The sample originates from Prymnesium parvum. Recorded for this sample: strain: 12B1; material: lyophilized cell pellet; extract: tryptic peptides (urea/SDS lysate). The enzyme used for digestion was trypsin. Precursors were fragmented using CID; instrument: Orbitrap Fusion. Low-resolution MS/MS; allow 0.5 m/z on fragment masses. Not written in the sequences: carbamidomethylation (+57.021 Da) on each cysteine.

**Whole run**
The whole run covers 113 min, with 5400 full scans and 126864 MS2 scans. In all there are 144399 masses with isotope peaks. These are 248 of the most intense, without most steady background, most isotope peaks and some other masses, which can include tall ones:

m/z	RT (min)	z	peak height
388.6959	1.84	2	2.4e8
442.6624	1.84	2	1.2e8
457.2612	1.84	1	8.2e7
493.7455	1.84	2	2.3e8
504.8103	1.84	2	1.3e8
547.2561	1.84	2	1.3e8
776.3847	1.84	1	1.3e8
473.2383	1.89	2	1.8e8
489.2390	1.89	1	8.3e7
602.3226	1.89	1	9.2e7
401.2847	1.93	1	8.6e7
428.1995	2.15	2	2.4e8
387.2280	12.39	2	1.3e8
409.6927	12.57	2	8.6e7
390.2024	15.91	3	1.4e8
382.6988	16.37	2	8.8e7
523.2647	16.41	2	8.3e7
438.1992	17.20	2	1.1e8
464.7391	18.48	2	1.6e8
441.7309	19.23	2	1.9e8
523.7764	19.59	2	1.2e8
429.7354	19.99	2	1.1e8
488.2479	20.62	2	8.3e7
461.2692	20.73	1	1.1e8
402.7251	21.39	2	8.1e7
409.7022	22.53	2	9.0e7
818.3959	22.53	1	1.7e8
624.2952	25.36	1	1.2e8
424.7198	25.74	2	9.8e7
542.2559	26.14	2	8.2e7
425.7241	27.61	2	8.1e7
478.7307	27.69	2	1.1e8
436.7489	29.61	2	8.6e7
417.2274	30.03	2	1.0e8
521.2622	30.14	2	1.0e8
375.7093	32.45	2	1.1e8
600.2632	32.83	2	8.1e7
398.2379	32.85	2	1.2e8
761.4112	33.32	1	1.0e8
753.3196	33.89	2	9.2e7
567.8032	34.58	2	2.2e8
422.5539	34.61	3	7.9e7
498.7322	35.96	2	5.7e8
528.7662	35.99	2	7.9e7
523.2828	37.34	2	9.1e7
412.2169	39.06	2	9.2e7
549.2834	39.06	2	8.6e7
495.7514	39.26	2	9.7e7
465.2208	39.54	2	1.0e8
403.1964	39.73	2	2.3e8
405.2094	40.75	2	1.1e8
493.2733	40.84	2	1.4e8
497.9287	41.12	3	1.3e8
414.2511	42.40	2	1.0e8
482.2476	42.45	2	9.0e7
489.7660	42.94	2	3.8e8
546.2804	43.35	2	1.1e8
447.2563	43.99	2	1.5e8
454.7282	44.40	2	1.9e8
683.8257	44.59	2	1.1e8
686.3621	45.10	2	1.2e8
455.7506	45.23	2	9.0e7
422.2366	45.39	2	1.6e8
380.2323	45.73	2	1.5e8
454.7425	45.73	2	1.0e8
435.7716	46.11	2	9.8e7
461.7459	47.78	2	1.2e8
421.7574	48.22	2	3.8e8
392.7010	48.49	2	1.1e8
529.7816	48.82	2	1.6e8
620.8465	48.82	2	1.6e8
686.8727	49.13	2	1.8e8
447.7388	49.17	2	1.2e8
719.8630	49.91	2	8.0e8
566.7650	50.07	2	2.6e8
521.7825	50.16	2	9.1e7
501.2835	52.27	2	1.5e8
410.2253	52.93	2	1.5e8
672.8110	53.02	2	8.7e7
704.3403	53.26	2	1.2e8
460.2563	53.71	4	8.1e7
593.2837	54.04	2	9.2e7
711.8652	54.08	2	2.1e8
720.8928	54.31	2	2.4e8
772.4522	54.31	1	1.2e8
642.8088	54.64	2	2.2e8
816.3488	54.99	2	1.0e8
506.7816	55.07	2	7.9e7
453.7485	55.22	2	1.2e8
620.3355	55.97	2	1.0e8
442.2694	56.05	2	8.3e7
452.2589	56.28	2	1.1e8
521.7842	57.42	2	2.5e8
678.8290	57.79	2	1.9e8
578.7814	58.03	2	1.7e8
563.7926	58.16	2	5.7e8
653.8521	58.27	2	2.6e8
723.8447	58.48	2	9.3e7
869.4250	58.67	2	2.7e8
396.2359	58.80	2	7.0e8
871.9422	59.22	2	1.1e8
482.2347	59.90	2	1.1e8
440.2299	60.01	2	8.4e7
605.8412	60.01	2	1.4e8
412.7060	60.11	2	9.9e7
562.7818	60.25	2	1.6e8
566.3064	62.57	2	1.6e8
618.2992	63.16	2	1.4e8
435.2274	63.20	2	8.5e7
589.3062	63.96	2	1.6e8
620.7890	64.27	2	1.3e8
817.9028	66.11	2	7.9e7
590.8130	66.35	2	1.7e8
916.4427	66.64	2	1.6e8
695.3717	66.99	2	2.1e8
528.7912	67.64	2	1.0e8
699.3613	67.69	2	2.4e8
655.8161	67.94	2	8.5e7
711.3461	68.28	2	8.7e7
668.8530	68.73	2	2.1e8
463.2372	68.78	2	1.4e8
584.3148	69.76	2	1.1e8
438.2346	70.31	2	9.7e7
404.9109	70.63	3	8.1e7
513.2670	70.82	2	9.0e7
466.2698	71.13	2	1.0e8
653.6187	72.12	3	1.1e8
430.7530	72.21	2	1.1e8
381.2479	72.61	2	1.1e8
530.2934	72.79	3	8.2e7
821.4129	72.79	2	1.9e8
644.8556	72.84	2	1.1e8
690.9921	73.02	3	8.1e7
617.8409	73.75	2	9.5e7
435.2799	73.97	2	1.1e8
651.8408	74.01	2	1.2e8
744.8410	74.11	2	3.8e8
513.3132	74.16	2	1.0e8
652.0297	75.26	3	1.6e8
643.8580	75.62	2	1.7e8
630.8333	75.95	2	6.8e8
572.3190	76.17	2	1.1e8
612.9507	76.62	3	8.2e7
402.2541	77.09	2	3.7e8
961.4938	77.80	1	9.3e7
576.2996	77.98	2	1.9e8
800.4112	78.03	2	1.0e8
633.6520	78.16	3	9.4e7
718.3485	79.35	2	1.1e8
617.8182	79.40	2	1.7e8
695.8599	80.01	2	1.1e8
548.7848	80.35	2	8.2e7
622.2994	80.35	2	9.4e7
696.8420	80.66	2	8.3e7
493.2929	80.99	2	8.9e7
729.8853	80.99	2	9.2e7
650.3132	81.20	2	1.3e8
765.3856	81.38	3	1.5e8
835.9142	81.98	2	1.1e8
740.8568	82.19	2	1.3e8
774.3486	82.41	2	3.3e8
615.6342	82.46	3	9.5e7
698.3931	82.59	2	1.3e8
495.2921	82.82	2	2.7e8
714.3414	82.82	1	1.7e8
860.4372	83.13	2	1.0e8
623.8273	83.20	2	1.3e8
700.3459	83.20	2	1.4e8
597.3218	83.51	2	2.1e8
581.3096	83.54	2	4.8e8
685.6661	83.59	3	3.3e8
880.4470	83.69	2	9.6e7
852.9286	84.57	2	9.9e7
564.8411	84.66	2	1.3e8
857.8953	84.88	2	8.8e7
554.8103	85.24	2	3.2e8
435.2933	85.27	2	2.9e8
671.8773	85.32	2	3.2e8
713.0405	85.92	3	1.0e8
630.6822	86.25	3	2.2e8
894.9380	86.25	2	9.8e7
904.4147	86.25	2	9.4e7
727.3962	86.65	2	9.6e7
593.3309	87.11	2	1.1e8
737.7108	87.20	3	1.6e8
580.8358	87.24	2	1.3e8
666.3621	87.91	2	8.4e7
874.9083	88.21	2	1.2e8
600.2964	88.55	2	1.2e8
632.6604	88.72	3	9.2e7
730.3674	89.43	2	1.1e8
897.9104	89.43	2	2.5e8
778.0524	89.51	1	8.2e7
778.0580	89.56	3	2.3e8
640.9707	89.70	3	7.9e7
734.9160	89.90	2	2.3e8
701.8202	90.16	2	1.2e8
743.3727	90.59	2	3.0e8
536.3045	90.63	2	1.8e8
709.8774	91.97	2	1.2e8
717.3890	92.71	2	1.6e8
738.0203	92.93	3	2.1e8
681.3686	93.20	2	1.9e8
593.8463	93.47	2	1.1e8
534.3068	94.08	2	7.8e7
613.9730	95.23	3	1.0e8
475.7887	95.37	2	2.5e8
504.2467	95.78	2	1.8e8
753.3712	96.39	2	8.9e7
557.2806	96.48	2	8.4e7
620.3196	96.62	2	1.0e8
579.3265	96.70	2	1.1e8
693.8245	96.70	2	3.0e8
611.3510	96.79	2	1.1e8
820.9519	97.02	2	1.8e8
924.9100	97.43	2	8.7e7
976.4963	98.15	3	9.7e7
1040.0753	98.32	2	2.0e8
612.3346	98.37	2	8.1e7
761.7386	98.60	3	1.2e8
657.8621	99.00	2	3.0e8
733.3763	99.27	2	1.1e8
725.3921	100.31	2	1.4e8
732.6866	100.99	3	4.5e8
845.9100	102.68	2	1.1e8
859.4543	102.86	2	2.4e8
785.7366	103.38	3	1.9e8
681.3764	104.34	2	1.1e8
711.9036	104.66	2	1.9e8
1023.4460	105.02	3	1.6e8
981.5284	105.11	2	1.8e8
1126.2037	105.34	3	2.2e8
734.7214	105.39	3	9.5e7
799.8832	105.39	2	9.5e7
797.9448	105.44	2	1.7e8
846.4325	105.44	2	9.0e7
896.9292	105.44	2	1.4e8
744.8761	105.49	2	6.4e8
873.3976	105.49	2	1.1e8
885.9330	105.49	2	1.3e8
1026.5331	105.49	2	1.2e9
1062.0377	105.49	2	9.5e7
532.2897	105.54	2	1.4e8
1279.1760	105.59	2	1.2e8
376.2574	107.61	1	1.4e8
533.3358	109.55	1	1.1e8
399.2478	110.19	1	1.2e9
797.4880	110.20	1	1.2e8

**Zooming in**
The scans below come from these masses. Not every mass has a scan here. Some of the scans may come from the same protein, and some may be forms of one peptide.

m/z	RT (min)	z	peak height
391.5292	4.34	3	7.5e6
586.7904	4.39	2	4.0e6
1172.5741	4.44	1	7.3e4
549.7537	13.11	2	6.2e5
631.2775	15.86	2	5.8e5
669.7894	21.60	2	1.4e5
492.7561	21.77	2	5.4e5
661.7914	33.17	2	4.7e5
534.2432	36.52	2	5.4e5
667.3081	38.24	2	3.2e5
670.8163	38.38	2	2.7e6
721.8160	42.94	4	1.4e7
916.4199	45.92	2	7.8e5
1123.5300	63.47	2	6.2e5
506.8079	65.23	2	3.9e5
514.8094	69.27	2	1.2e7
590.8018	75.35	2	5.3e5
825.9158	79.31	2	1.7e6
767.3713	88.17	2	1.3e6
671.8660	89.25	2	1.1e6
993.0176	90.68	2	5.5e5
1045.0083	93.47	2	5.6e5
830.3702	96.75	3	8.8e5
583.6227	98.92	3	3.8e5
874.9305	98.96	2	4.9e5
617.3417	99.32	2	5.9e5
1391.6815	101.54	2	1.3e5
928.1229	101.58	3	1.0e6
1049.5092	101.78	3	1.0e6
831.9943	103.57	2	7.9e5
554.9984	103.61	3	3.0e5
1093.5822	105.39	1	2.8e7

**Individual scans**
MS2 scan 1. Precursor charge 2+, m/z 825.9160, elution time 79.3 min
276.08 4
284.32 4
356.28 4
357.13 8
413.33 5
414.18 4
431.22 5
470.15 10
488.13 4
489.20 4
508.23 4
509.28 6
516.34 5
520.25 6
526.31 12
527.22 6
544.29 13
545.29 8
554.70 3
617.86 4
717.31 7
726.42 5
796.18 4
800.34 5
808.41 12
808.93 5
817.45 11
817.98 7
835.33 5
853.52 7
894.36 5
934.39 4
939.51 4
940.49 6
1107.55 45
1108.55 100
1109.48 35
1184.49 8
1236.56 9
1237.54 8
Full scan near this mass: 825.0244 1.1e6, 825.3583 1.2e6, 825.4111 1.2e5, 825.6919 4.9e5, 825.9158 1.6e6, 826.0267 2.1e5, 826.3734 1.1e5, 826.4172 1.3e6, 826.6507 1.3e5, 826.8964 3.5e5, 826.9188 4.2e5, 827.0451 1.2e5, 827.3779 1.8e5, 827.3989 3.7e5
Proposed peptide: LSTLEPASSEFNVTR
Estimated confidence: fairly confident
Source protein: Lon protease homolog (AB1Y20_019488, A0AB34JSK9)
Assignments:
276.08,y2
489.20,y4
939.51,y8
470.15,y8^2+
1107.55,y10
1236.56,y11
544.29,b5
357.13,y3-18
835.33,y7-17
284.32,b3-18
526.31,b5-18
516.34,a5
1237.54,y11 isotope

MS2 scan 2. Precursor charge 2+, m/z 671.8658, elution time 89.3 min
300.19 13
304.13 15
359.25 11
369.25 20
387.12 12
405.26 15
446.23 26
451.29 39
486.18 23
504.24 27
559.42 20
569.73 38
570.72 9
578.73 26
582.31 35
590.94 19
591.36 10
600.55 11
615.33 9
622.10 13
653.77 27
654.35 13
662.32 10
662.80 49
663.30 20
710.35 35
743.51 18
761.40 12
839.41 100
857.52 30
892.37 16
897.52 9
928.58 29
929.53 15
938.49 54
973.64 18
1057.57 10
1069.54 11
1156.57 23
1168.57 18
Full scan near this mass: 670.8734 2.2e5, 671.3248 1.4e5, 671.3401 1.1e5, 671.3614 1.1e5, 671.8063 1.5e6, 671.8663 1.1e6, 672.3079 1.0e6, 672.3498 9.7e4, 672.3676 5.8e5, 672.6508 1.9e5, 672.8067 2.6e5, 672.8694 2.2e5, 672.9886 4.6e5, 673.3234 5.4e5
Proposed peptide: SPTEANALLSAIR
Estimated confidence: confident
Source protein: Guanylate cyclase domain-containing protein (AB1Y20_020394, A0AB34JTH9)
Assignments:
359.25,y3
446.23,y4
559.42,y5
743.51,y7
857.52,y8
928.58,y9
1057.57,y10
486.18,b5
897.52,b9
1168.57,b12
582.31,b6-18
387.12,a4
654.35,b7-17 or y6-18
662.80,parent-18^2+
929.53,y9 isotope

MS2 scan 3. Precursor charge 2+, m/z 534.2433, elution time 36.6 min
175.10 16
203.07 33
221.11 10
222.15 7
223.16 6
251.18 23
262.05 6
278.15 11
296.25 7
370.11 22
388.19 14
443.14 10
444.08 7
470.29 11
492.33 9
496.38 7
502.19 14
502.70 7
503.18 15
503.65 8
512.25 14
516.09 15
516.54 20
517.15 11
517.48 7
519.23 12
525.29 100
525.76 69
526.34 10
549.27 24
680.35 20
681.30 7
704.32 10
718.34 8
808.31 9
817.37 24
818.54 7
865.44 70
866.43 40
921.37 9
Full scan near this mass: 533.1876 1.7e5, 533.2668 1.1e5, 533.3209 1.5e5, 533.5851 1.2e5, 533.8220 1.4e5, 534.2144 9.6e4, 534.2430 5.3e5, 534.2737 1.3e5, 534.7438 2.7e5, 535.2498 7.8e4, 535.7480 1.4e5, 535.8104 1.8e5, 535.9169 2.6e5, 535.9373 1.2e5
Proposed peptide: TTGQMGDVMK
Estimated confidence: confident
Source protein: Lon protease homolog (AB1Y20_019488, A0AB34JSK9)
Assignments:
278.15,y2
492.33,y4
549.27,y5
680.35,y6
808.31,y7
865.44,y8
203.07,b2
388.19,b4
519.23,b5
921.37,b9
370.11,b4-18
502.19,b5-17
175.10,a2
525.29,parent-18^2+
681.30,y6 isotope
866.43,y8 isotope

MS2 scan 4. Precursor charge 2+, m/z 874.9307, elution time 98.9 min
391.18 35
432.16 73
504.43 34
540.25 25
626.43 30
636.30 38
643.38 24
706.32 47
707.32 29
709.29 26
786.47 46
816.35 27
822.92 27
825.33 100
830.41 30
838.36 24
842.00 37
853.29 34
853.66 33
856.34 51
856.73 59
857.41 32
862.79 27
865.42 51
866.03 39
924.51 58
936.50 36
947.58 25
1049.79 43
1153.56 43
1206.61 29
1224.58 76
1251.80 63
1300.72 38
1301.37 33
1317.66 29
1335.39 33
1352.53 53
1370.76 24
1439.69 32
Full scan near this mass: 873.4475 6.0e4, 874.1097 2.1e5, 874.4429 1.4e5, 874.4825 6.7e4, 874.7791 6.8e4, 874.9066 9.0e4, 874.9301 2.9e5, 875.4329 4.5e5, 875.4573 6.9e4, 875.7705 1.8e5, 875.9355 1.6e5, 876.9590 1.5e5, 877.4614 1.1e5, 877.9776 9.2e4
Proposed peptide: VPLSQANDAFAMIESR
Estimated confidence: confident
Source protein: Enoyl reductase (ER) domain-containing protein (AB1Y20_000384, A0AB34K8X8)
Assignments:
391.18,y3
504.43,y4
706.32,y6
853.29,y7
924.51,y8
1153.56,y10
1224.58,y11
1352.53,y12
1439.69,y13
825.33,b8
1206.61,y11-18
816.35,y15-18^2+
866.03,parent-18^2+

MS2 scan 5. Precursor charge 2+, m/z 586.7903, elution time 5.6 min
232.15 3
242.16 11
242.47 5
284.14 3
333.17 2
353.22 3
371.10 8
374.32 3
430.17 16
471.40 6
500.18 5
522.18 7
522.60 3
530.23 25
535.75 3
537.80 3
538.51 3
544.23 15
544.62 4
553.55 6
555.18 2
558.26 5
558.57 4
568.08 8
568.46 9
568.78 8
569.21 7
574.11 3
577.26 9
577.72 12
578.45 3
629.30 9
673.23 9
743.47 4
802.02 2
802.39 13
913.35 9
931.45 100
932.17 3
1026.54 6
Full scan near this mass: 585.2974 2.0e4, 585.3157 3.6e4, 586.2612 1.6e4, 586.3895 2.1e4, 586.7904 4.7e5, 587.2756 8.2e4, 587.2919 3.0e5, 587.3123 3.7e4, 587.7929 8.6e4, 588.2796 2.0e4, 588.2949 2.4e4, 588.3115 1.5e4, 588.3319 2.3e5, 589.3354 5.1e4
Proposed peptide: IKEEENPGEK
Estimated confidence: confident
Source protein: PS II complex 12 kDa extrinsic protein (AB1Y20_004426, A0AB34IW75)
Assignments:
333.17,y3
430.17,y4
544.23,y5
673.23,y6
802.39,y7
931.45,y8
530.23,y9^2+
242.16,b2
371.10,b3
500.18,b4
629.30,b5
743.47,b6
1026.54,b9
913.35,y8-18
353.22,b3-18
577.72,parent-18^2+

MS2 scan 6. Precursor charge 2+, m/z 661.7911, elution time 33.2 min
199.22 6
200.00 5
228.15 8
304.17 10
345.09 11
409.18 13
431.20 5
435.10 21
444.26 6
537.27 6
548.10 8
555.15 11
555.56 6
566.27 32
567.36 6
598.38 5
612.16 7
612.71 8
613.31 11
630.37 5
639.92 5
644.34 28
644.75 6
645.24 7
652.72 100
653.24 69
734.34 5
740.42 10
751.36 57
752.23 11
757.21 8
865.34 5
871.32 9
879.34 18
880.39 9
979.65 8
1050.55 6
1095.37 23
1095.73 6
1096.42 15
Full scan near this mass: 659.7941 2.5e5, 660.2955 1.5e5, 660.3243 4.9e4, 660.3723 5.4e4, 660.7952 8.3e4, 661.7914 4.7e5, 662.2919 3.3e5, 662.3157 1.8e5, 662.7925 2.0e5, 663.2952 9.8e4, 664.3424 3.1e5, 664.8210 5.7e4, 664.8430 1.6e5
Proposed peptide: QVSEQGQMMER
Estimated confidence: confident
Source protein: Uncharacterized protein (AB1Y20_002905, A0AB34JCZ1)
Assignments:
304.17,y2
435.10,y3
566.27,y4
751.36,y6
879.34,y7
1095.37,y9
228.15,b2
444.26,b4
757.21,b7
734.34,y6-17
431.20,y7-18^2+
555.15,b5-17
612.16,b6-17
740.42,b7-17
871.32,b8-17
548.10,y9^2+ or y4-18
652.72,parent-18^2+
567.36,y4 isotope
752.23,y6 isotope
880.39,y7 isotope

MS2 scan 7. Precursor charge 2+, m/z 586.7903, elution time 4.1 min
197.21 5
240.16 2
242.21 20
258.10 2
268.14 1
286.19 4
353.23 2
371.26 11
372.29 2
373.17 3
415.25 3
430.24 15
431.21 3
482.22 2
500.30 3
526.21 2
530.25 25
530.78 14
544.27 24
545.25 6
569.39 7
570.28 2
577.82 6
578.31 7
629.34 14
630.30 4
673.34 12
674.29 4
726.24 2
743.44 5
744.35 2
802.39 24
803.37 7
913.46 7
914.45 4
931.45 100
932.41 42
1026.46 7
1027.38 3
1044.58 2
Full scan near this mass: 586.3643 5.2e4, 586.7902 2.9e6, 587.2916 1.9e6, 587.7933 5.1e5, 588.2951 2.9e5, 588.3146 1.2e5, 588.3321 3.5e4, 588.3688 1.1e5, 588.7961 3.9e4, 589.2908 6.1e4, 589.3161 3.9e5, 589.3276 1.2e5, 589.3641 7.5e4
The same precursor as scan 5, but 2 min earlier. Recurring here: that scan's b6, b9, y4, y5, y6, y7, y8 and y9^2+.
Proposed peptide: IKEEENPGEK
Estimated confidence: confident
Source protein: PS II complex 12 kDa extrinsic protein (AB1Y20_004426, A0AB34IW75)
Assignments:
430.24,y4
544.27,y5
673.34,y6
802.39,y7
931.45,y8
530.25,y9^2+
242.21,b2
371.26,b3
500.30,b4
629.34,b5
743.44,b6
1026.46,b9
913.46,y8-18
353.23,b3-18
482.22,b4-18
577.82,parent-18^2+
372.29,b3 isotope
431.21,y4 isotope
545.25,y5 isotope
630.30,b5 isotope
674.29,y6 isotope
744.35,b6 isotope
803.37,y7 isotope
932.41,y8 isotope
1027.38,b9 isotope

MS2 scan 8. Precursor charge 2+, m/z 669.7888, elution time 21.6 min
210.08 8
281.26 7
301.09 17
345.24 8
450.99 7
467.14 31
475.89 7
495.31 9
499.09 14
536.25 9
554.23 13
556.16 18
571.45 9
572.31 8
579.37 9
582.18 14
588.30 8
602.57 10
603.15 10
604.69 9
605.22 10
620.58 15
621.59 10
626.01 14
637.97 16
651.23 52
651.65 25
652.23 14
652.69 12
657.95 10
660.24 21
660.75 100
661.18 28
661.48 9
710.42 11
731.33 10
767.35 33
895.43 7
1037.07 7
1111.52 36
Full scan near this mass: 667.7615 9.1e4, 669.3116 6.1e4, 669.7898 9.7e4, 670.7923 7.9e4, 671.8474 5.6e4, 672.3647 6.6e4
Against scan 6, the neutral mass is about 16.00 Da heavier. Moved by the same mass: that scan's y3 to 450.99, y4 to 582.18, y6 to 767.35, y7 to 895.43, y9 to 1111.52.
Proposed peptide: QVSEQGQMM(+15.99)ER
Estimated confidence: leaning
Other candidates: QVSEQGQM(+15.99)MER (doubtful)
Same sequence; the site is what is uncertain.
Source protein: Uncharacterized protein (AB1Y20_002905, A0AB34JCZ1)
Assignments (first sequence):
450.99,y3
582.18,y4
710.42,y5
767.35,y6
895.43,y7
1111.52,y9
210.08,b2-18
554.23,b5-18
660.75,parent-18^2+

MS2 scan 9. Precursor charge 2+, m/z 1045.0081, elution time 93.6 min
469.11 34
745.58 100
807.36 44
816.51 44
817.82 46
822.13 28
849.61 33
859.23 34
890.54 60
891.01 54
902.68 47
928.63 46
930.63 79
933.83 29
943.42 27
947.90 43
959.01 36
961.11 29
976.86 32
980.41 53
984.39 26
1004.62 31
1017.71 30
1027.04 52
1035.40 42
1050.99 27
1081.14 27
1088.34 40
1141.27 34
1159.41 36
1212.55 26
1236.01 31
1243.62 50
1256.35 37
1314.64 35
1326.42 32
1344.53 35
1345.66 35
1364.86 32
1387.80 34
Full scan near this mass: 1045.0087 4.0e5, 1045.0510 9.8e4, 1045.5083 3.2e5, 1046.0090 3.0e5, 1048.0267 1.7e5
Proposed peptide: ASDTTPSDAAELNAPNVLFR
Estimated confidence: fairly confident
Source protein: Fatty acid desaturase domain-containing protein (AB1Y20_000328, A0AB34K8R7)
Assignments:
816.51,y7
1243.62,y11
1314.64,y12
807.36,y15^2+
1159.41,b12
1344.53,b14
1345.66,b14 isotope

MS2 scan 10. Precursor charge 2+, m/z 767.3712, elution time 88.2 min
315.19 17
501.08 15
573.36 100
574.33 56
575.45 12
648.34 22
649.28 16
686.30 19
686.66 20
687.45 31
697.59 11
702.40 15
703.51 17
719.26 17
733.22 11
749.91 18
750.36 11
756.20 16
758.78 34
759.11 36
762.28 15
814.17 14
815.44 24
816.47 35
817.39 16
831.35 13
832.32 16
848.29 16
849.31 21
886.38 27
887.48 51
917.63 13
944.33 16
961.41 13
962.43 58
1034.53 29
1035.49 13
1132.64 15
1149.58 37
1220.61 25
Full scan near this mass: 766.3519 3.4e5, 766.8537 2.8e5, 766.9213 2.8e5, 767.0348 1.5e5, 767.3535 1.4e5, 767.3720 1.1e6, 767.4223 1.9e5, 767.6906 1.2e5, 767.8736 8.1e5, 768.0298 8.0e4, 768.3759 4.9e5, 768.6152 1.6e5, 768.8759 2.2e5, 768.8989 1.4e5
Proposed peptide: ANEADFAELPDTLK
Estimated confidence: confident
Source protein: Lon protease homolog (AB1Y20_019488, A0AB34JSK9)
Assignments:
573.36,y5
686.66,y6
815.44,y7
886.38,y8
315.19,b3
501.08,b5
648.34,b6
719.26,b7
848.29,b8
961.41,b9
702.40,b7-17
831.35,b8-17
944.33,b9-17
758.78,parent-18^2+

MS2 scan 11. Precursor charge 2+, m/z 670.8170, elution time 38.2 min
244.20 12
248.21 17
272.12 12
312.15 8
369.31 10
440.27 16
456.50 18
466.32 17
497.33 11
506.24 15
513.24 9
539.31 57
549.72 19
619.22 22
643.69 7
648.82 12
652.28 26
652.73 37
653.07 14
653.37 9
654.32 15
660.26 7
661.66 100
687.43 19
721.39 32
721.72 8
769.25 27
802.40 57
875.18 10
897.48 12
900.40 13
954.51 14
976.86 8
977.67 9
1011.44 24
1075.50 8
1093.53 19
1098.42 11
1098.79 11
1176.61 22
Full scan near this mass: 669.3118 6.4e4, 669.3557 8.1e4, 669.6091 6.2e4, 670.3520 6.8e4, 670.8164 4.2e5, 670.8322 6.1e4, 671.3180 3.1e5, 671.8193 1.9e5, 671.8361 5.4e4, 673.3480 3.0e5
Proposed peptide: (+27.99)-ITSGGKDDGYATK
Estimated confidence: fairly confident
Source protein: PS II complex 12 kDa extrinsic protein (AB1Y20_004426, A0AB34IW75)
Assignments:
248.21,y2
539.31,y5
654.32,y6
769.25,y7
897.48,y8
954.51,y9
1011.44,y10
506.24,y10^2+
1098.42,y11
549.72,y11^2+
687.43,b7
802.40,b8
1093.53,b11
440.27,y8-18^2+
312.15,b3-18
369.31,b4-18
1075.50,b11-18
1176.61,b12-18
661.66,parent-18^2+

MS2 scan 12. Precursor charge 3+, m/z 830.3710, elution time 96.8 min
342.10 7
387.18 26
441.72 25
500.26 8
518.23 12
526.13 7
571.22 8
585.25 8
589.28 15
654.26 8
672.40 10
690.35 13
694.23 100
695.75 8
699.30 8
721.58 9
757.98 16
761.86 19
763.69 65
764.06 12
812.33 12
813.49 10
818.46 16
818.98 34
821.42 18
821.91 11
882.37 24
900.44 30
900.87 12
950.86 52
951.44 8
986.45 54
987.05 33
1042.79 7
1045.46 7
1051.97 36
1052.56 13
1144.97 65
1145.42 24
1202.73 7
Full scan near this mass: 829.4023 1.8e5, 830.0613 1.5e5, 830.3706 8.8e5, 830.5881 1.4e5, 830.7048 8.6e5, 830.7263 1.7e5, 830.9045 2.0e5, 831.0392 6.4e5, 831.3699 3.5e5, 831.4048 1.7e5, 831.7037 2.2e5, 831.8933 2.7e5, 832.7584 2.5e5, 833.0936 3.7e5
Proposed peptide: SIWMATYNPSDMPIPAEDDHAK
Estimated confidence: fairly confident
Source protein: Arf-GAP domain-containing protein (AB1Y20_007531, A0AB34IXX8)
Assignments:
585.25,y5
882.37,y8
441.72,y8^2+
761.86,y14^2+
818.98,y15^2+
900.44,y16^2+
950.86,y17^2+
986.45,y18^2+
1051.97,y19^2+
1144.97,y20^2+
763.69,y20^3+
387.18,b3
518.23,b4
589.28,b5
690.35,b6
699.30,b12^2+
500.26,b4-18
571.22,b5-18
672.40,b6-18

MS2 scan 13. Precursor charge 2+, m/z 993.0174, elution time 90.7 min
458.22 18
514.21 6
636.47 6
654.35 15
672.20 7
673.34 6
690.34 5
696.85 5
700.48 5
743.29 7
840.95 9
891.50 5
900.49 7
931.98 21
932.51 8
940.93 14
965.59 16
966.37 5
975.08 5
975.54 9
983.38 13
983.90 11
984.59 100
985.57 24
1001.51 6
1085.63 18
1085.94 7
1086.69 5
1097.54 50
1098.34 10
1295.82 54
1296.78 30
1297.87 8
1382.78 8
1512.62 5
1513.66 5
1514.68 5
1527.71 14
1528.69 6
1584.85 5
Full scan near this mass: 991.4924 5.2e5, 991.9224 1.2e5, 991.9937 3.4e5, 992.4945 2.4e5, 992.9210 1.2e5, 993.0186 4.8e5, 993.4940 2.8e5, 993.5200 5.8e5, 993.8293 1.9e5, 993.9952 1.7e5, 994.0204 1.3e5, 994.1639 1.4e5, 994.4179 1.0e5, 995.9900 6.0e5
Proposed peptide: ASITETSPLTPGMQLPVSR
Estimated confidence: fairly confident
Source protein: Guanylate cyclase domain-containing protein (AB1Y20_020394, A0AB34JTH9)
Assignments:
458.22,y4
984.59,y9
1085.63,y10
1295.82,y12
1382.78,y13
690.34,b7
900.49,b9
1001.51,b10
1527.71,b15
672.20,b7-18
983.90,parent-18^2+
985.57,y9 isotope
1296.78,y12 isotope
1528.69,b15 isotope

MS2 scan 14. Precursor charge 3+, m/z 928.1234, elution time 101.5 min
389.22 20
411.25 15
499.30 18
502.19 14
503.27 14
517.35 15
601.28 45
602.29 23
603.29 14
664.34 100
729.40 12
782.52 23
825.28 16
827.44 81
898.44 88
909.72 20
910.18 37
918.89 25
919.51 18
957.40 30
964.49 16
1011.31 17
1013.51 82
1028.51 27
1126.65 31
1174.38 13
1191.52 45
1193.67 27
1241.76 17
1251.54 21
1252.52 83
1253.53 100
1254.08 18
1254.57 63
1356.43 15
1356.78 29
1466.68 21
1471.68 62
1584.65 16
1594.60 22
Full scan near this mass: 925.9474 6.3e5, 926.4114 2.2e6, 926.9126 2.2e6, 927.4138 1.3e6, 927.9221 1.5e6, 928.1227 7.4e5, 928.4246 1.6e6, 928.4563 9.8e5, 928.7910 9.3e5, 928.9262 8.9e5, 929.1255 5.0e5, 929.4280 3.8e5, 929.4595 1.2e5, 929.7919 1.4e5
Proposed peptide: WYSEAAAANPSVDVQPVSAVLGDNPPK
Estimated confidence: tentative
Source protein: Arf-GAP domain-containing protein (AB1Y20_007531, A0AB34IXX8), if the peptide is right
Assignments:
499.30,y10^2+
1193.67,y12
910.18,y18^2+
964.49,b9

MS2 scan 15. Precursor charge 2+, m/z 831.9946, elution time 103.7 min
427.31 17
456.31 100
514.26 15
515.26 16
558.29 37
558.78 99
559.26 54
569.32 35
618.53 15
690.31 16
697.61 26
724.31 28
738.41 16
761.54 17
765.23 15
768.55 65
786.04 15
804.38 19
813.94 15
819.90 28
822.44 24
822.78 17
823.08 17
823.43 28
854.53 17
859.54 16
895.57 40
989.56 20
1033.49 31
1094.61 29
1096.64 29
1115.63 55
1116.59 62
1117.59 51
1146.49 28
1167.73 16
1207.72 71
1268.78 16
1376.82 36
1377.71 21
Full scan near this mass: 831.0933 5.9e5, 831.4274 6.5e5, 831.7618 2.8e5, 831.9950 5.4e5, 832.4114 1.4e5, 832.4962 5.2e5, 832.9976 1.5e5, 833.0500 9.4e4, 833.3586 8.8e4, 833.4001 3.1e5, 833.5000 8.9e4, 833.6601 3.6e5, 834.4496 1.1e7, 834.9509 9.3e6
Proposed peptide: LPALTASQLAQLPAIR
Estimated confidence: fairly confident
Source protein: VWFA domain-containing protein (AB1Y20_001358, A0AB34KBT6)
Assignments:
456.31,y4
569.32,y5
697.61,y6
768.55,y7
1096.64,y10
1167.73,y11
1268.78,y12
895.57,b9
1094.61,b11
1207.72,b12
823.08,parent-18^2+

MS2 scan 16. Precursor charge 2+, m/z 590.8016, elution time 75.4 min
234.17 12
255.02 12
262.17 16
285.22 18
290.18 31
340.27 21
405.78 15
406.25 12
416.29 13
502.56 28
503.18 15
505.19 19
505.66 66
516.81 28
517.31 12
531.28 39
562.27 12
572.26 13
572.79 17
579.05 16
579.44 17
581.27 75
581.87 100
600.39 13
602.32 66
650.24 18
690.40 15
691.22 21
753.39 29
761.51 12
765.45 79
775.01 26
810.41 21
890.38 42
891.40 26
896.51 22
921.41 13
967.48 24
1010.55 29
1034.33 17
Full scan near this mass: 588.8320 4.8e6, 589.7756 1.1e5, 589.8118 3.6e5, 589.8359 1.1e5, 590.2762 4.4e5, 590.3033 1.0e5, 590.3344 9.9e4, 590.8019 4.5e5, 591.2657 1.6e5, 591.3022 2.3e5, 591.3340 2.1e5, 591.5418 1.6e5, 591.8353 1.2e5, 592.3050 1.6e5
Proposed peptide: GINMYAGDVIK
Estimated confidence: confident
Source protein: Guanylate cyclase domain-containing protein (AB1Y20_020394, A0AB34JTH9)
Assignments:
531.28,y5
602.32,y6
765.45,y7
896.51,y8
1010.55,y9
505.66,y9^2+
285.22,b3
416.29,b4
579.44,b5
650.24,b6
921.41,b9
690.40,b7-17
562.27,b5-17 or y10^2+
581.87,parent-18^2+

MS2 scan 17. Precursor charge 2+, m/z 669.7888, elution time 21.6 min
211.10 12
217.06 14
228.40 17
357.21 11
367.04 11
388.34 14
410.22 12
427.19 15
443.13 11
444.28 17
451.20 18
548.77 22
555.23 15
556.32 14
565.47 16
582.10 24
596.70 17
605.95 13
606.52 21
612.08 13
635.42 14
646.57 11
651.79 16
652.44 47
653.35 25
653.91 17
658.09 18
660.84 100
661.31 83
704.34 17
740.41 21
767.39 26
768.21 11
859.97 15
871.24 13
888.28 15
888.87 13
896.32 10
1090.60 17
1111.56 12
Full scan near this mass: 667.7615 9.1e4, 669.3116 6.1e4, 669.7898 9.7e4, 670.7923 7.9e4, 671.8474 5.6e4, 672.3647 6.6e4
Compared with scan 6, this peptide measures about 16.00 Da heavier. The peaks in common include that scan's b2 and b4. Moved by the same mass: that scan's y3 to 451.20, y4 to 582.10, y6 to 767.39, y9 to 1111.56.
Proposed peptide: QVSEQGQMM(+15.99)ER
Estimated confidence: fairly confident
Source protein: Uncharacterized protein (AB1Y20_002905, A0AB34JCZ1)
Assignments:
451.20,y3
582.10,y4
767.39,y6
1111.56,y9
605.95,y10^2+
228.40,b2
444.28,b4
888.28,b8
211.10,b2-17
427.19,b4-17
555.23,b5-17
740.41,b7-17
871.24,b8-17
660.84,parent-18^2+
768.21,y6 isotope

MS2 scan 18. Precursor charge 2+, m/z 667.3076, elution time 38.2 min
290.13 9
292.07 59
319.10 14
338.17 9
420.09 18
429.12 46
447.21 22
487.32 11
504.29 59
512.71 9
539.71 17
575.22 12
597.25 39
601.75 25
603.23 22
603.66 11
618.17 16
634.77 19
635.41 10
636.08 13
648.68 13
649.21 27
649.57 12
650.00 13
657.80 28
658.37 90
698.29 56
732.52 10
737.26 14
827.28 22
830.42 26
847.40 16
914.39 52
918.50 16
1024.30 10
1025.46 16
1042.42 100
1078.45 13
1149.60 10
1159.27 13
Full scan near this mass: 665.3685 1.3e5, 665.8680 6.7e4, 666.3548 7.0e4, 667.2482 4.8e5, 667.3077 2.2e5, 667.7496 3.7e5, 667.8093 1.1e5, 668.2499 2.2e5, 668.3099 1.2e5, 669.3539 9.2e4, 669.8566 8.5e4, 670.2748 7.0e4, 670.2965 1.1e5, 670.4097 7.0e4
Proposed peptide: ALACADEVGGAGSR
Estimated confidence: confident
Source protein: Amidase domain-containing protein (AB1Y20_003388, A0AB34JBQ0)
Assignments:
319.10,y3
447.21,y5
504.29,y6
603.23,y7
847.40,y9
918.50,y10
1078.45,y11
539.71,y11^2+
1149.60,y12
575.22,y12^2+
487.32,b5
830.42,b8
658.37,parent-18^2+

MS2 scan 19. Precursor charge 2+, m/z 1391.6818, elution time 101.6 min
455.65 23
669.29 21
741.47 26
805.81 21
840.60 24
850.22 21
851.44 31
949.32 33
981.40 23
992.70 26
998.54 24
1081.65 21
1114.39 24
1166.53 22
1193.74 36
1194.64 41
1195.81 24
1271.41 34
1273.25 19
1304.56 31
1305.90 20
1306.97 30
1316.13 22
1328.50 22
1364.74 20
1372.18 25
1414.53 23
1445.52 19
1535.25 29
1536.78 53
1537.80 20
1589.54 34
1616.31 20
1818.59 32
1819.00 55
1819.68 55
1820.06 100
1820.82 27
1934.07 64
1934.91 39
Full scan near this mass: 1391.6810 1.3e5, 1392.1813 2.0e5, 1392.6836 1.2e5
Proposed peptide: WYSEAAAANPSVDVQPVSAVLGDNPPK
Estimated confidence: tentative
Source protein: Arf-GAP domain-containing protein (AB1Y20_007531, A0AB34IXX8), if the peptide is right
Assignments:
1193.74,y12
1819.00,y18
850.22,b8
1589.54,b15

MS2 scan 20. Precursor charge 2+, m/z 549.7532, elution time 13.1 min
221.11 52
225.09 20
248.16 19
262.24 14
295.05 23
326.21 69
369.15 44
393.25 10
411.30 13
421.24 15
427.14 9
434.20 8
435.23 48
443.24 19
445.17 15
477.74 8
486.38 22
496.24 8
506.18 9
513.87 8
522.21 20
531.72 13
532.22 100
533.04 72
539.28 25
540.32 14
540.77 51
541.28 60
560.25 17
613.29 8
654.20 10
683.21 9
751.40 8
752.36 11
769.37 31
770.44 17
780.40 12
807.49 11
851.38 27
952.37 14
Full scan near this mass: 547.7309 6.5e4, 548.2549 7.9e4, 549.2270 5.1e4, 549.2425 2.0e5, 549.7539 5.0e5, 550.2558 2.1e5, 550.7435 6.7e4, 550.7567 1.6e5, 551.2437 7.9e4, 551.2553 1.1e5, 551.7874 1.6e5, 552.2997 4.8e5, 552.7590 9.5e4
Relative to scan 11, this peptide measures about 242.13 Da lighter. Shared peaks include scan 11's y2, y5, y6, y7 and y10^2+. Moved by the same mass: scan 11's b7 to 445.17 (b5 here), b8 to 560.25 (b6 here), b11 to 851.38 (b9 here).
Proposed peptide: SGGKDDGYATK
Estimated confidence: confident
Source protein: PS II complex 12 kDa extrinsic protein (AB1Y20_004426, A0AB34IW75)
Assignments:
248.16,y2
539.28,y5
654.20,y6
769.37,y7
477.74,y9^2+
506.18,y10^2+
445.17,b5
560.25,b6
780.40,b8
851.38,b9
952.37,b10
751.40,y7-18
427.14,b5-18
752.36,y7-17 or a8
540.77,parent-18^2+
770.44,y7 isotope

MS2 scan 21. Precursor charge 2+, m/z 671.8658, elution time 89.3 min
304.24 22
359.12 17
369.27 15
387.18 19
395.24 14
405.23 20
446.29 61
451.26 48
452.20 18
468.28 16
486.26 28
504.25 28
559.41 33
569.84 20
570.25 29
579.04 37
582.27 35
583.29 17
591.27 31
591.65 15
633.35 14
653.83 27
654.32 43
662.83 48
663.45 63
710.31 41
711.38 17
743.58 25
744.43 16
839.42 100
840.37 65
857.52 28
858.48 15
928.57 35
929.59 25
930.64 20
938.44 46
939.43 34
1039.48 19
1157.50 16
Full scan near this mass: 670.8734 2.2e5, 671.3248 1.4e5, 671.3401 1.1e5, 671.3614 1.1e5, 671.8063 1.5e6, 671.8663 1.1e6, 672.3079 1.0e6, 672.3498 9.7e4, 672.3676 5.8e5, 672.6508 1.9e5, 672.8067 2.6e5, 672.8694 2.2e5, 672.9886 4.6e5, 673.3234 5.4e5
The same precursor as scan 2 and at about the same time. The peaks in common include scan 2's b5, y3, y4, y5, y7, y8 and y9.
Proposed peptide: SPTEANALLSAIR
Estimated confidence: confident
Source protein: Guanylate cyclase domain-containing protein (AB1Y20_020394, A0AB34JTH9)
Assignments:
359.12,y3
446.29,y4
559.41,y5
743.58,y7
857.52,y8
928.57,y9
486.26,b5
468.28,b5-18
582.27,b6-18
654.32,b7-17
387.18,a4
662.83,parent-18^2+
858.48,y8 isotope
929.59,y9 isotope

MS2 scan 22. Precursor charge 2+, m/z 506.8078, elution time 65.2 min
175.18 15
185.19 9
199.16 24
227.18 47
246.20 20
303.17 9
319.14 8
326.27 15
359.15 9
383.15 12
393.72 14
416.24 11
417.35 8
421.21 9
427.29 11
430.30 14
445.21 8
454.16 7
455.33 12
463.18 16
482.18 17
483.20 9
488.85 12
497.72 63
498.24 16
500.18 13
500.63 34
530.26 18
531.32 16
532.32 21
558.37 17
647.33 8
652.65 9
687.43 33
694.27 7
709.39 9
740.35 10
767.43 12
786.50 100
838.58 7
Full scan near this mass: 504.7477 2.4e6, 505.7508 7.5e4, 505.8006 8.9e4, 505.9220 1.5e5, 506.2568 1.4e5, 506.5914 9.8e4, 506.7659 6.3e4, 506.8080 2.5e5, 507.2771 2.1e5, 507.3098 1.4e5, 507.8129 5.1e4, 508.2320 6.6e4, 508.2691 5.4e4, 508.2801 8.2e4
Proposed peptide: ILVEQALAR
Estimated confidence: confident
Source protein: Amidase domain-containing protein (AB1Y20_003388, A0AB34JBQ0)
Assignments:
175.18,y1
246.20,y2
359.15,y3
430.30,y4
558.37,y5
687.43,y6
786.50,y7
393.72,y7^2+
227.18,b2
326.27,b3
455.33,b4
767.43,b7
838.58,b8
199.16,a2
427.29,a4
497.72,parent-18^2+

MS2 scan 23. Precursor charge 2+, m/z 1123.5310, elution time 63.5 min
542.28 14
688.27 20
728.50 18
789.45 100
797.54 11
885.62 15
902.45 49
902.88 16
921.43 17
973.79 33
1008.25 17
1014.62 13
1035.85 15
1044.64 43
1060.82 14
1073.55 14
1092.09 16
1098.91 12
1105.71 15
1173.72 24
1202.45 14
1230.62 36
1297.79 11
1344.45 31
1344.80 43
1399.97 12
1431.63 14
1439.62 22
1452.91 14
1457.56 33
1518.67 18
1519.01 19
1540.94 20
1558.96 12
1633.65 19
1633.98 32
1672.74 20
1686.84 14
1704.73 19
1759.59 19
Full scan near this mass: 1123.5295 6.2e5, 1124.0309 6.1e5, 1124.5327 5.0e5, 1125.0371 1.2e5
Proposed peptide: AAAAGEAADSSGGGEAALTNSALQR
Estimated confidence: confident
Source protein: Uncharacterized protein (AB1Y20_002905, A0AB34JCZ1)
Assignments:
688.27,y6
789.45,y7
973.79,y9
1044.64,y10
1173.72,y11
1230.62,y12
1344.80,y14
1431.63,y15
1519.01,y16
1633.98,y17
1704.73,y18
542.28,b7
728.50,b9
1073.55,b14
1202.45,b15
1457.56,b18
1558.96,b19
1672.74,b20
1759.59,b21
1686.84,y18-18
797.54,b10-18
1439.62,b18-18
902.45,b11 or y8

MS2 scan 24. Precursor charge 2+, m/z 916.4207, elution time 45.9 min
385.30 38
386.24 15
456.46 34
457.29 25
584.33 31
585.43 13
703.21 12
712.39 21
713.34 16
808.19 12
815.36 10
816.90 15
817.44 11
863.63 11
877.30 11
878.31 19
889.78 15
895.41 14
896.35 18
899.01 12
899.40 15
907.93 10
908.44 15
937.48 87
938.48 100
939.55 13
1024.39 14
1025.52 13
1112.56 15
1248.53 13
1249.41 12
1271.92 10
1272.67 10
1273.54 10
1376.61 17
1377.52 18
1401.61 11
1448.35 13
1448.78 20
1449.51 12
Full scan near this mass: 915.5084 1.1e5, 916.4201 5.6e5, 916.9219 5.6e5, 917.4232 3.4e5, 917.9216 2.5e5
Proposed peptide: LSCAECSSPQGAQAPIR
Estimated confidence: fairly confident
Source protein: Glutathione peroxidase (AB1Y20_019342, A0AB34JUC6)
Assignments:
385.30,y3
456.46,y4
584.33,y5
712.39,y7
937.48,y9
808.19,b7
895.41,b8
1248.53,b12
1376.61,b13
703.21,b6-18
877.30,b8-18
585.43,y5 isotope
1249.41,b12 isotope
1377.52,b13 isotope

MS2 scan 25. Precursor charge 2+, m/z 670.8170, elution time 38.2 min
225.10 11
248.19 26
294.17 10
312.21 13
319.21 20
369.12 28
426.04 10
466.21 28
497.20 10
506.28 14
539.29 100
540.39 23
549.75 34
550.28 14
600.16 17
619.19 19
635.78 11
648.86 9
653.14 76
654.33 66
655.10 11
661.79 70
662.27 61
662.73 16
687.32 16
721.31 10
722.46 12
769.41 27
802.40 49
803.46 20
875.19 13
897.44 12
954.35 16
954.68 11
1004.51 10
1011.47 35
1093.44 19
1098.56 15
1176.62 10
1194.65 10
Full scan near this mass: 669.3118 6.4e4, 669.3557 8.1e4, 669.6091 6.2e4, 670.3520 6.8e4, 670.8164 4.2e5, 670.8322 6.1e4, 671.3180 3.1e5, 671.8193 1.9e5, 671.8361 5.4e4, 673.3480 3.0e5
The same precursor as scan 11 and at about the same time. Recurring here: scan 11's y6, y7, y8, y9, y10, y10^2+, y11 and y11^2+.
Proposed peptide: (+27.99)-ITSGGKDDGYATK
Estimated confidence: fairly confident
Source protein: PS II complex 12 kDa extrinsic protein (AB1Y20_004426, A0AB34IW75)
Assignments:
248.19,y2
319.21,y3
539.29,y5
654.33,y6
769.41,y7
897.44,y8
954.35,y9
1011.47,y10
506.28,y10^2+
1098.56,y11
549.75,y11^2+
687.32,b7
802.40,b8
1093.44,b11
1194.65,b12
497.20,y10-18^2+
225.10,b2-18
312.21,b3-18
369.12,b4-18
1004.51,b10-18
1176.62,b12-18
661.79,parent-18^2+
540.39,y5 isotope
803.46,b8 isotope

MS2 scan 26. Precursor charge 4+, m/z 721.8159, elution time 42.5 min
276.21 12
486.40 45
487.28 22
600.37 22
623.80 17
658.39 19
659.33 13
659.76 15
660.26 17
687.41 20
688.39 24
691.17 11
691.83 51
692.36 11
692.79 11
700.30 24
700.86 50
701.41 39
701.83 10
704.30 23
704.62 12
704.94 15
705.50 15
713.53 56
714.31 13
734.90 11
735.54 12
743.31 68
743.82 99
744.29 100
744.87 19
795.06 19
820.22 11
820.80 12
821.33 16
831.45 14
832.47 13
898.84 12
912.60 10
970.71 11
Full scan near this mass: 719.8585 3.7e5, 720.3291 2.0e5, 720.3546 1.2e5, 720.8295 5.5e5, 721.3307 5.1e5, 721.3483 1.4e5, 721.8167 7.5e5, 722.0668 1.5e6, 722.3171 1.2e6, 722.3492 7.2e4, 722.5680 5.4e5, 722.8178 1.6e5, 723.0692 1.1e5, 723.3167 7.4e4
Proposed peptide: not identified

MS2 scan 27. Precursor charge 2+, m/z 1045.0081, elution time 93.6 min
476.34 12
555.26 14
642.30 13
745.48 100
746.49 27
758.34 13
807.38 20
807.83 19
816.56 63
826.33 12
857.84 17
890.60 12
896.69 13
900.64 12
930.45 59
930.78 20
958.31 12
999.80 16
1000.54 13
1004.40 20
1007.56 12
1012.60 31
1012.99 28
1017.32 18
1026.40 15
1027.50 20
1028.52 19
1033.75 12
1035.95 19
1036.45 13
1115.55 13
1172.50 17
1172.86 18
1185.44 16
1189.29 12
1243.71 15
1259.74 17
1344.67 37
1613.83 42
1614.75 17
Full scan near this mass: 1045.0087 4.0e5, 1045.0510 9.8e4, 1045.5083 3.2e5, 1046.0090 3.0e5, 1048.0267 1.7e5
The same precursor as scan 9 and at about the same time. The peaks in common include that scan's b14, y7, y11 and y15^2+.
Proposed peptide: ASDTTPSDAAELNAPNVLFR
Estimated confidence: fairly confident
Source protein: Fatty acid desaturase domain-containing protein (AB1Y20_000328, A0AB34K8R7)
Assignments:
745.48,y6
816.56,y7
930.45,y8
1172.86,y10
1243.71,y11
1613.83,y15
807.38,y15^2+
857.84,y16^2+
476.34,b5
1344.67,b14
555.26,b6-18
642.30,b7-18
1035.95,parent-18^2+
746.49,y6 isotope
1614.75,y15 isotope

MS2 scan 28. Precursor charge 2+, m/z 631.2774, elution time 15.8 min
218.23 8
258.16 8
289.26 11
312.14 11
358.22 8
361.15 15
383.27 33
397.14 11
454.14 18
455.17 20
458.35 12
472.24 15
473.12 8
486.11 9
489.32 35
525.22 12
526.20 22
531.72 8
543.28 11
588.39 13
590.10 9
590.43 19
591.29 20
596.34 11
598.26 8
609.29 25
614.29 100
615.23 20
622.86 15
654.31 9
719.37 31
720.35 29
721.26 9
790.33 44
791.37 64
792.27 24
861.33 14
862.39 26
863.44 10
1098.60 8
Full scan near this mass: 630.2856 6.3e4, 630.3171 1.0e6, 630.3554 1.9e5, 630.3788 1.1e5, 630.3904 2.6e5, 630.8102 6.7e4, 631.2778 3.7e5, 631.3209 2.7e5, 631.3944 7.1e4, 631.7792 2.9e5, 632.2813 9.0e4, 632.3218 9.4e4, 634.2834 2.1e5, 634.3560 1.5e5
Proposed peptide: EAEAAAEDGEAAK
Estimated confidence: confident
Source protein: Lon protease homolog (AB1Y20_019488, A0AB34JSK9)
Assignments:
218.23,y2
289.26,y3
590.43,y6
719.37,y7
790.33,y8
861.33,y9
531.72,y11^2+
472.24,b5
543.28,b6
312.14,b3-18
383.27,b4-18
454.14,b5-18
455.17,b5-17
525.22,b6-18
654.31,b7-18

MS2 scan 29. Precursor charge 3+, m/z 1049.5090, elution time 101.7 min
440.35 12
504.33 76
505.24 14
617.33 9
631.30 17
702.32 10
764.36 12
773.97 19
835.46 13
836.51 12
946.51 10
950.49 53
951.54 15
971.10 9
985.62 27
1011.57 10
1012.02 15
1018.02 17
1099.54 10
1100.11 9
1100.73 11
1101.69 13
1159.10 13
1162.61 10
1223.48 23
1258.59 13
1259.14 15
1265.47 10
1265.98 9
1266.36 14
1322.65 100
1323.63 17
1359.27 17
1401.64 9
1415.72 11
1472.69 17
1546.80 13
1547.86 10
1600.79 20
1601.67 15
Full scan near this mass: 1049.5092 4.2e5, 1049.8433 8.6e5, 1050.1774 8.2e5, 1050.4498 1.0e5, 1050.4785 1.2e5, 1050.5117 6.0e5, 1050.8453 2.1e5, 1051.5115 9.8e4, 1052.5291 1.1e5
Proposed peptide: AFVIAEAEDDPAGDAKPDATLVDAM(+15.99)LPLM(+15.99)K
Estimated confidence: fairly confident
Source protein: Uncharacterized protein (AB1Y20_022532, A0AB34JJW2)
Assignments:
504.33,y4
617.33,y5
764.36,y6
835.46,y7
950.49,y8
1162.61,y10
1546.80,y14
773.97,y14^2+
1223.48,y23^2+
631.30,b6
702.32,b7
946.51,b9
1401.64,b14
1472.69,b15
1600.79,b16
1265.47,b25^2+
1258.59,y24^2+ or a13
505.24,y4 isotope
951.54,y8 isotope
1547.86,y14 isotope
1601.67,b16 isotope

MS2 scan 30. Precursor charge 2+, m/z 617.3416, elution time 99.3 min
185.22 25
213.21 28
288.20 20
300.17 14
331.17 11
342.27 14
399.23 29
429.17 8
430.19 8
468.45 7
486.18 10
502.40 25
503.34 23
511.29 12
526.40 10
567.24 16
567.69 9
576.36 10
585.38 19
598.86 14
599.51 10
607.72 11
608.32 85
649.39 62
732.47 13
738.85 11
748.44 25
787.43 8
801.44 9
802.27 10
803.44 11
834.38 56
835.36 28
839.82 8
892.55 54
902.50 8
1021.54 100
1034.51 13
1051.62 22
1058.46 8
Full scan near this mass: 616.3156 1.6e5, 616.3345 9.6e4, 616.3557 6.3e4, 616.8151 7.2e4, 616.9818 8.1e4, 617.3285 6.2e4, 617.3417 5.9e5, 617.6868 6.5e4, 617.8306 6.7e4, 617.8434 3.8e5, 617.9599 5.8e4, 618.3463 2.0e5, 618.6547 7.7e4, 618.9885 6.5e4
Proposed peptide: VIEGSVFDVLR
Estimated confidence: confident
Source protein: Uncharacterized protein (AB1Y20_006243, A0AB34J253)
Assignments:
288.20,y2
502.40,y4
649.39,y5
748.44,y6
892.55,y8
1021.54,y9
511.29,y9^2+
213.21,b2
342.27,b3
399.23,b4
486.18,b5
585.38,b6
732.47,b7
468.45,b5-18
185.22,a2
608.32,parent-18^2+

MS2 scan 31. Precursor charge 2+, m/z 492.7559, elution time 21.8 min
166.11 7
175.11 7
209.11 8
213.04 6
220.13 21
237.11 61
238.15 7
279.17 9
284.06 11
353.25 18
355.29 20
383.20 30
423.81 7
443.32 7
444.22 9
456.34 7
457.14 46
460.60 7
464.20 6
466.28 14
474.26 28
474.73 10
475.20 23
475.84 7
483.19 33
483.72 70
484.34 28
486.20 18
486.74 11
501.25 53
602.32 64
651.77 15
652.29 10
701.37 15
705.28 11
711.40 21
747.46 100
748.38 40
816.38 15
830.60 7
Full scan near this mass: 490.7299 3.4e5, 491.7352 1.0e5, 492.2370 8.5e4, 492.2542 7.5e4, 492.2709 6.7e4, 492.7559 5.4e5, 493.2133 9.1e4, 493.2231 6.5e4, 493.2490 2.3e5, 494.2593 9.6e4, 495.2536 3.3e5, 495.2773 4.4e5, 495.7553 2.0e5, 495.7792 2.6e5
Proposed peptide: APDVTPTQR
Estimated confidence: confident
Source protein: VWFA domain-containing protein (AB1Y20_001358, A0AB34KBT6)
Assignments:
175.11,y1
501.25,y4
602.32,y5
701.37,y6
816.38,y7
457.14,y8^2+
284.06,b3
383.20,b4
466.28,b5-18
483.72,parent-18^2+

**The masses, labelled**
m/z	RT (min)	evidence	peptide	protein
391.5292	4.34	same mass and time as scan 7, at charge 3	IKEEENPGEK	PS II complex 12 kDa extrinsic protein (A0AB34IW75)
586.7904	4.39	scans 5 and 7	IKEEENPGEK	PS II complex 12 kDa extrinsic protein (A0AB34IW75)
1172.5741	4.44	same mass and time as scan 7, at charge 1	IKEEENPGEK	PS II complex 12 kDa extrinsic protein (A0AB34IW75)
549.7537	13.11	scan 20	SGGKDDGYATK	PS II complex 12 kDa extrinsic protein (A0AB34IW75)
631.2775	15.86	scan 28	EAEAAAEDGEAAK	Lon protease homolog (A0AB34JSK9)
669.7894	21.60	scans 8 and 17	QVSEQGQMM(+15.99)ER	Uncharacterized protein (A0AB34JCZ1)
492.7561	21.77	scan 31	APDVTPTQR	VWFA domain-containing protein (A0AB34KBT6)
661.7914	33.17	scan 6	QVSEQGQMMER	Uncharacterized protein (A0AB34JCZ1)
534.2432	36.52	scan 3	TTGQMGDVMK	Lon protease homolog (A0AB34JSK9)
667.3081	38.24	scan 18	ALACADEVGGAGSR	Amidase domain-containing protein (A0AB34JBQ0)
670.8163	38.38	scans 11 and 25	(+27.99)-ITSGGKDDGYATK	PS II complex 12 kDa extrinsic protein (A0AB34IW75)
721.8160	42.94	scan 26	unknown	-
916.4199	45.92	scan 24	LSCAECSSPQGAQAPIR	Glutathione peroxidase (A0AB34JUC6)
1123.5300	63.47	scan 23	AAAAGEAADSSGGGEAALTNSALQR	Uncharacterized protein (A0AB34JCZ1)
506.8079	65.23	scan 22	ILVEQALAR	Amidase domain-containing protein (A0AB34JBQ0)
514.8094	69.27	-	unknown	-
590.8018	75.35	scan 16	GINMYAGDVIK	Guanylate cyclase domain-containing protein (A0AB34JTH9)
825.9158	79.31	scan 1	LSTLEPASSEFNVTR	Lon protease homolog (A0AB34JSK9)
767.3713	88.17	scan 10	ANEADFAELPDTLK	Lon protease homolog (A0AB34JSK9)
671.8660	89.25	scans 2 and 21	SPTEANALLSAIR	Guanylate cyclase domain-containing protein (A0AB34JTH9)
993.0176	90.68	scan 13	ASITETSPLTPGMQLPVSR	Guanylate cyclase domain-containing protein (A0AB34JTH9)
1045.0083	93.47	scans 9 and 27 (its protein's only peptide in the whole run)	ASDTTPSDAAELNAPNVLFR	Fatty acid desaturase domain-containing protein (A0AB34K8R7) (rests on one peptide)
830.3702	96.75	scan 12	SIWMATYNPSDMPIPAEDDHAK	Arf-GAP domain-containing protein (A0AB34IXX8)
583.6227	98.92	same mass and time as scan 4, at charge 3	VPLSQANDAFAMIESR	Enoyl reductase (ER) domain-containing protein (A0AB34K8X8)
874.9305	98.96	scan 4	VPLSQANDAFAMIESR	Enoyl reductase (ER) domain-containing protein (A0AB34K8X8)
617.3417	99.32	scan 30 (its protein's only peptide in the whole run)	VIEGSVFDVLR	Uncharacterized protein (A0AB34J253) (rests on one peptide)
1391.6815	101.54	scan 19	WYSEAAAANPSVDVQPVSAVLGDNPPK (uncertain)	Arf-GAP domain-containing protein (A0AB34IXX8), if the peptide is right
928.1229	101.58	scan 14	WYSEAAAANPSVDVQPVSAVLGDNPPK (uncertain)	Arf-GAP domain-containing protein (A0AB34IXX8), if the peptide is right
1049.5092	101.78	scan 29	AFVIAEAEDDPAGDAKPDATLVDAM(+15.99)LPLM(+15.99)K	Uncharacterized protein (A0AB34JJW2)
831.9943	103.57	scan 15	LPALTASQLAQLPAIR	VWFA domain-containing protein (A0AB34KBT6)
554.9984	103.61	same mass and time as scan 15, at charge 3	LPALTASQLAQLPAIR	VWFA domain-containing protein (A0AB34KBT6)
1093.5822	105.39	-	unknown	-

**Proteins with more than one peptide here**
- Scans 1, 3, 10 and 28: 4 peptides of Lon protease homolog (AB1Y20_019488, A0AB34JSK9). These scans cover residues 389-403, 679-691, 786-795 and 899-912 of its 941 residues.
- Scans 2, 13, 16 and 21: 3 peptides of Guanylate cyclase domain-containing protein (AB1Y20_020394, A0AB34JTH9). These scans cover residues 60-72, 170-180 and 734-752 of its 1276 residues.
- Scans 5, 7, 11, 20 and 25: 3 peptides of PS II complex 12 kDa extrinsic protein (AB1Y20_004426, A0AB34IW75). These scans cover residues 107-116 and 146-158 of its 180 residues.
- Scans 6, 8, 17 and 23: 2 peptides of Uncharacterized protein (AB1Y20_002905, A0AB34JCZ1). These scans cover residues 219-243 and 279-289 of its 359 residues.
- Scans 15 and 31: 2 peptides of VWFA domain-containing protein (AB1Y20_001358, A0AB34KBT6). These scans cover residues 58-66 and 309-324 of its 531 residues.
- Scans 18 and 22: 2 peptides of Amidase domain-containing protein (AB1Y20_003388, A0AB34JBQ0). These scans cover residues 58-66 and 85-98 of its 587 residues.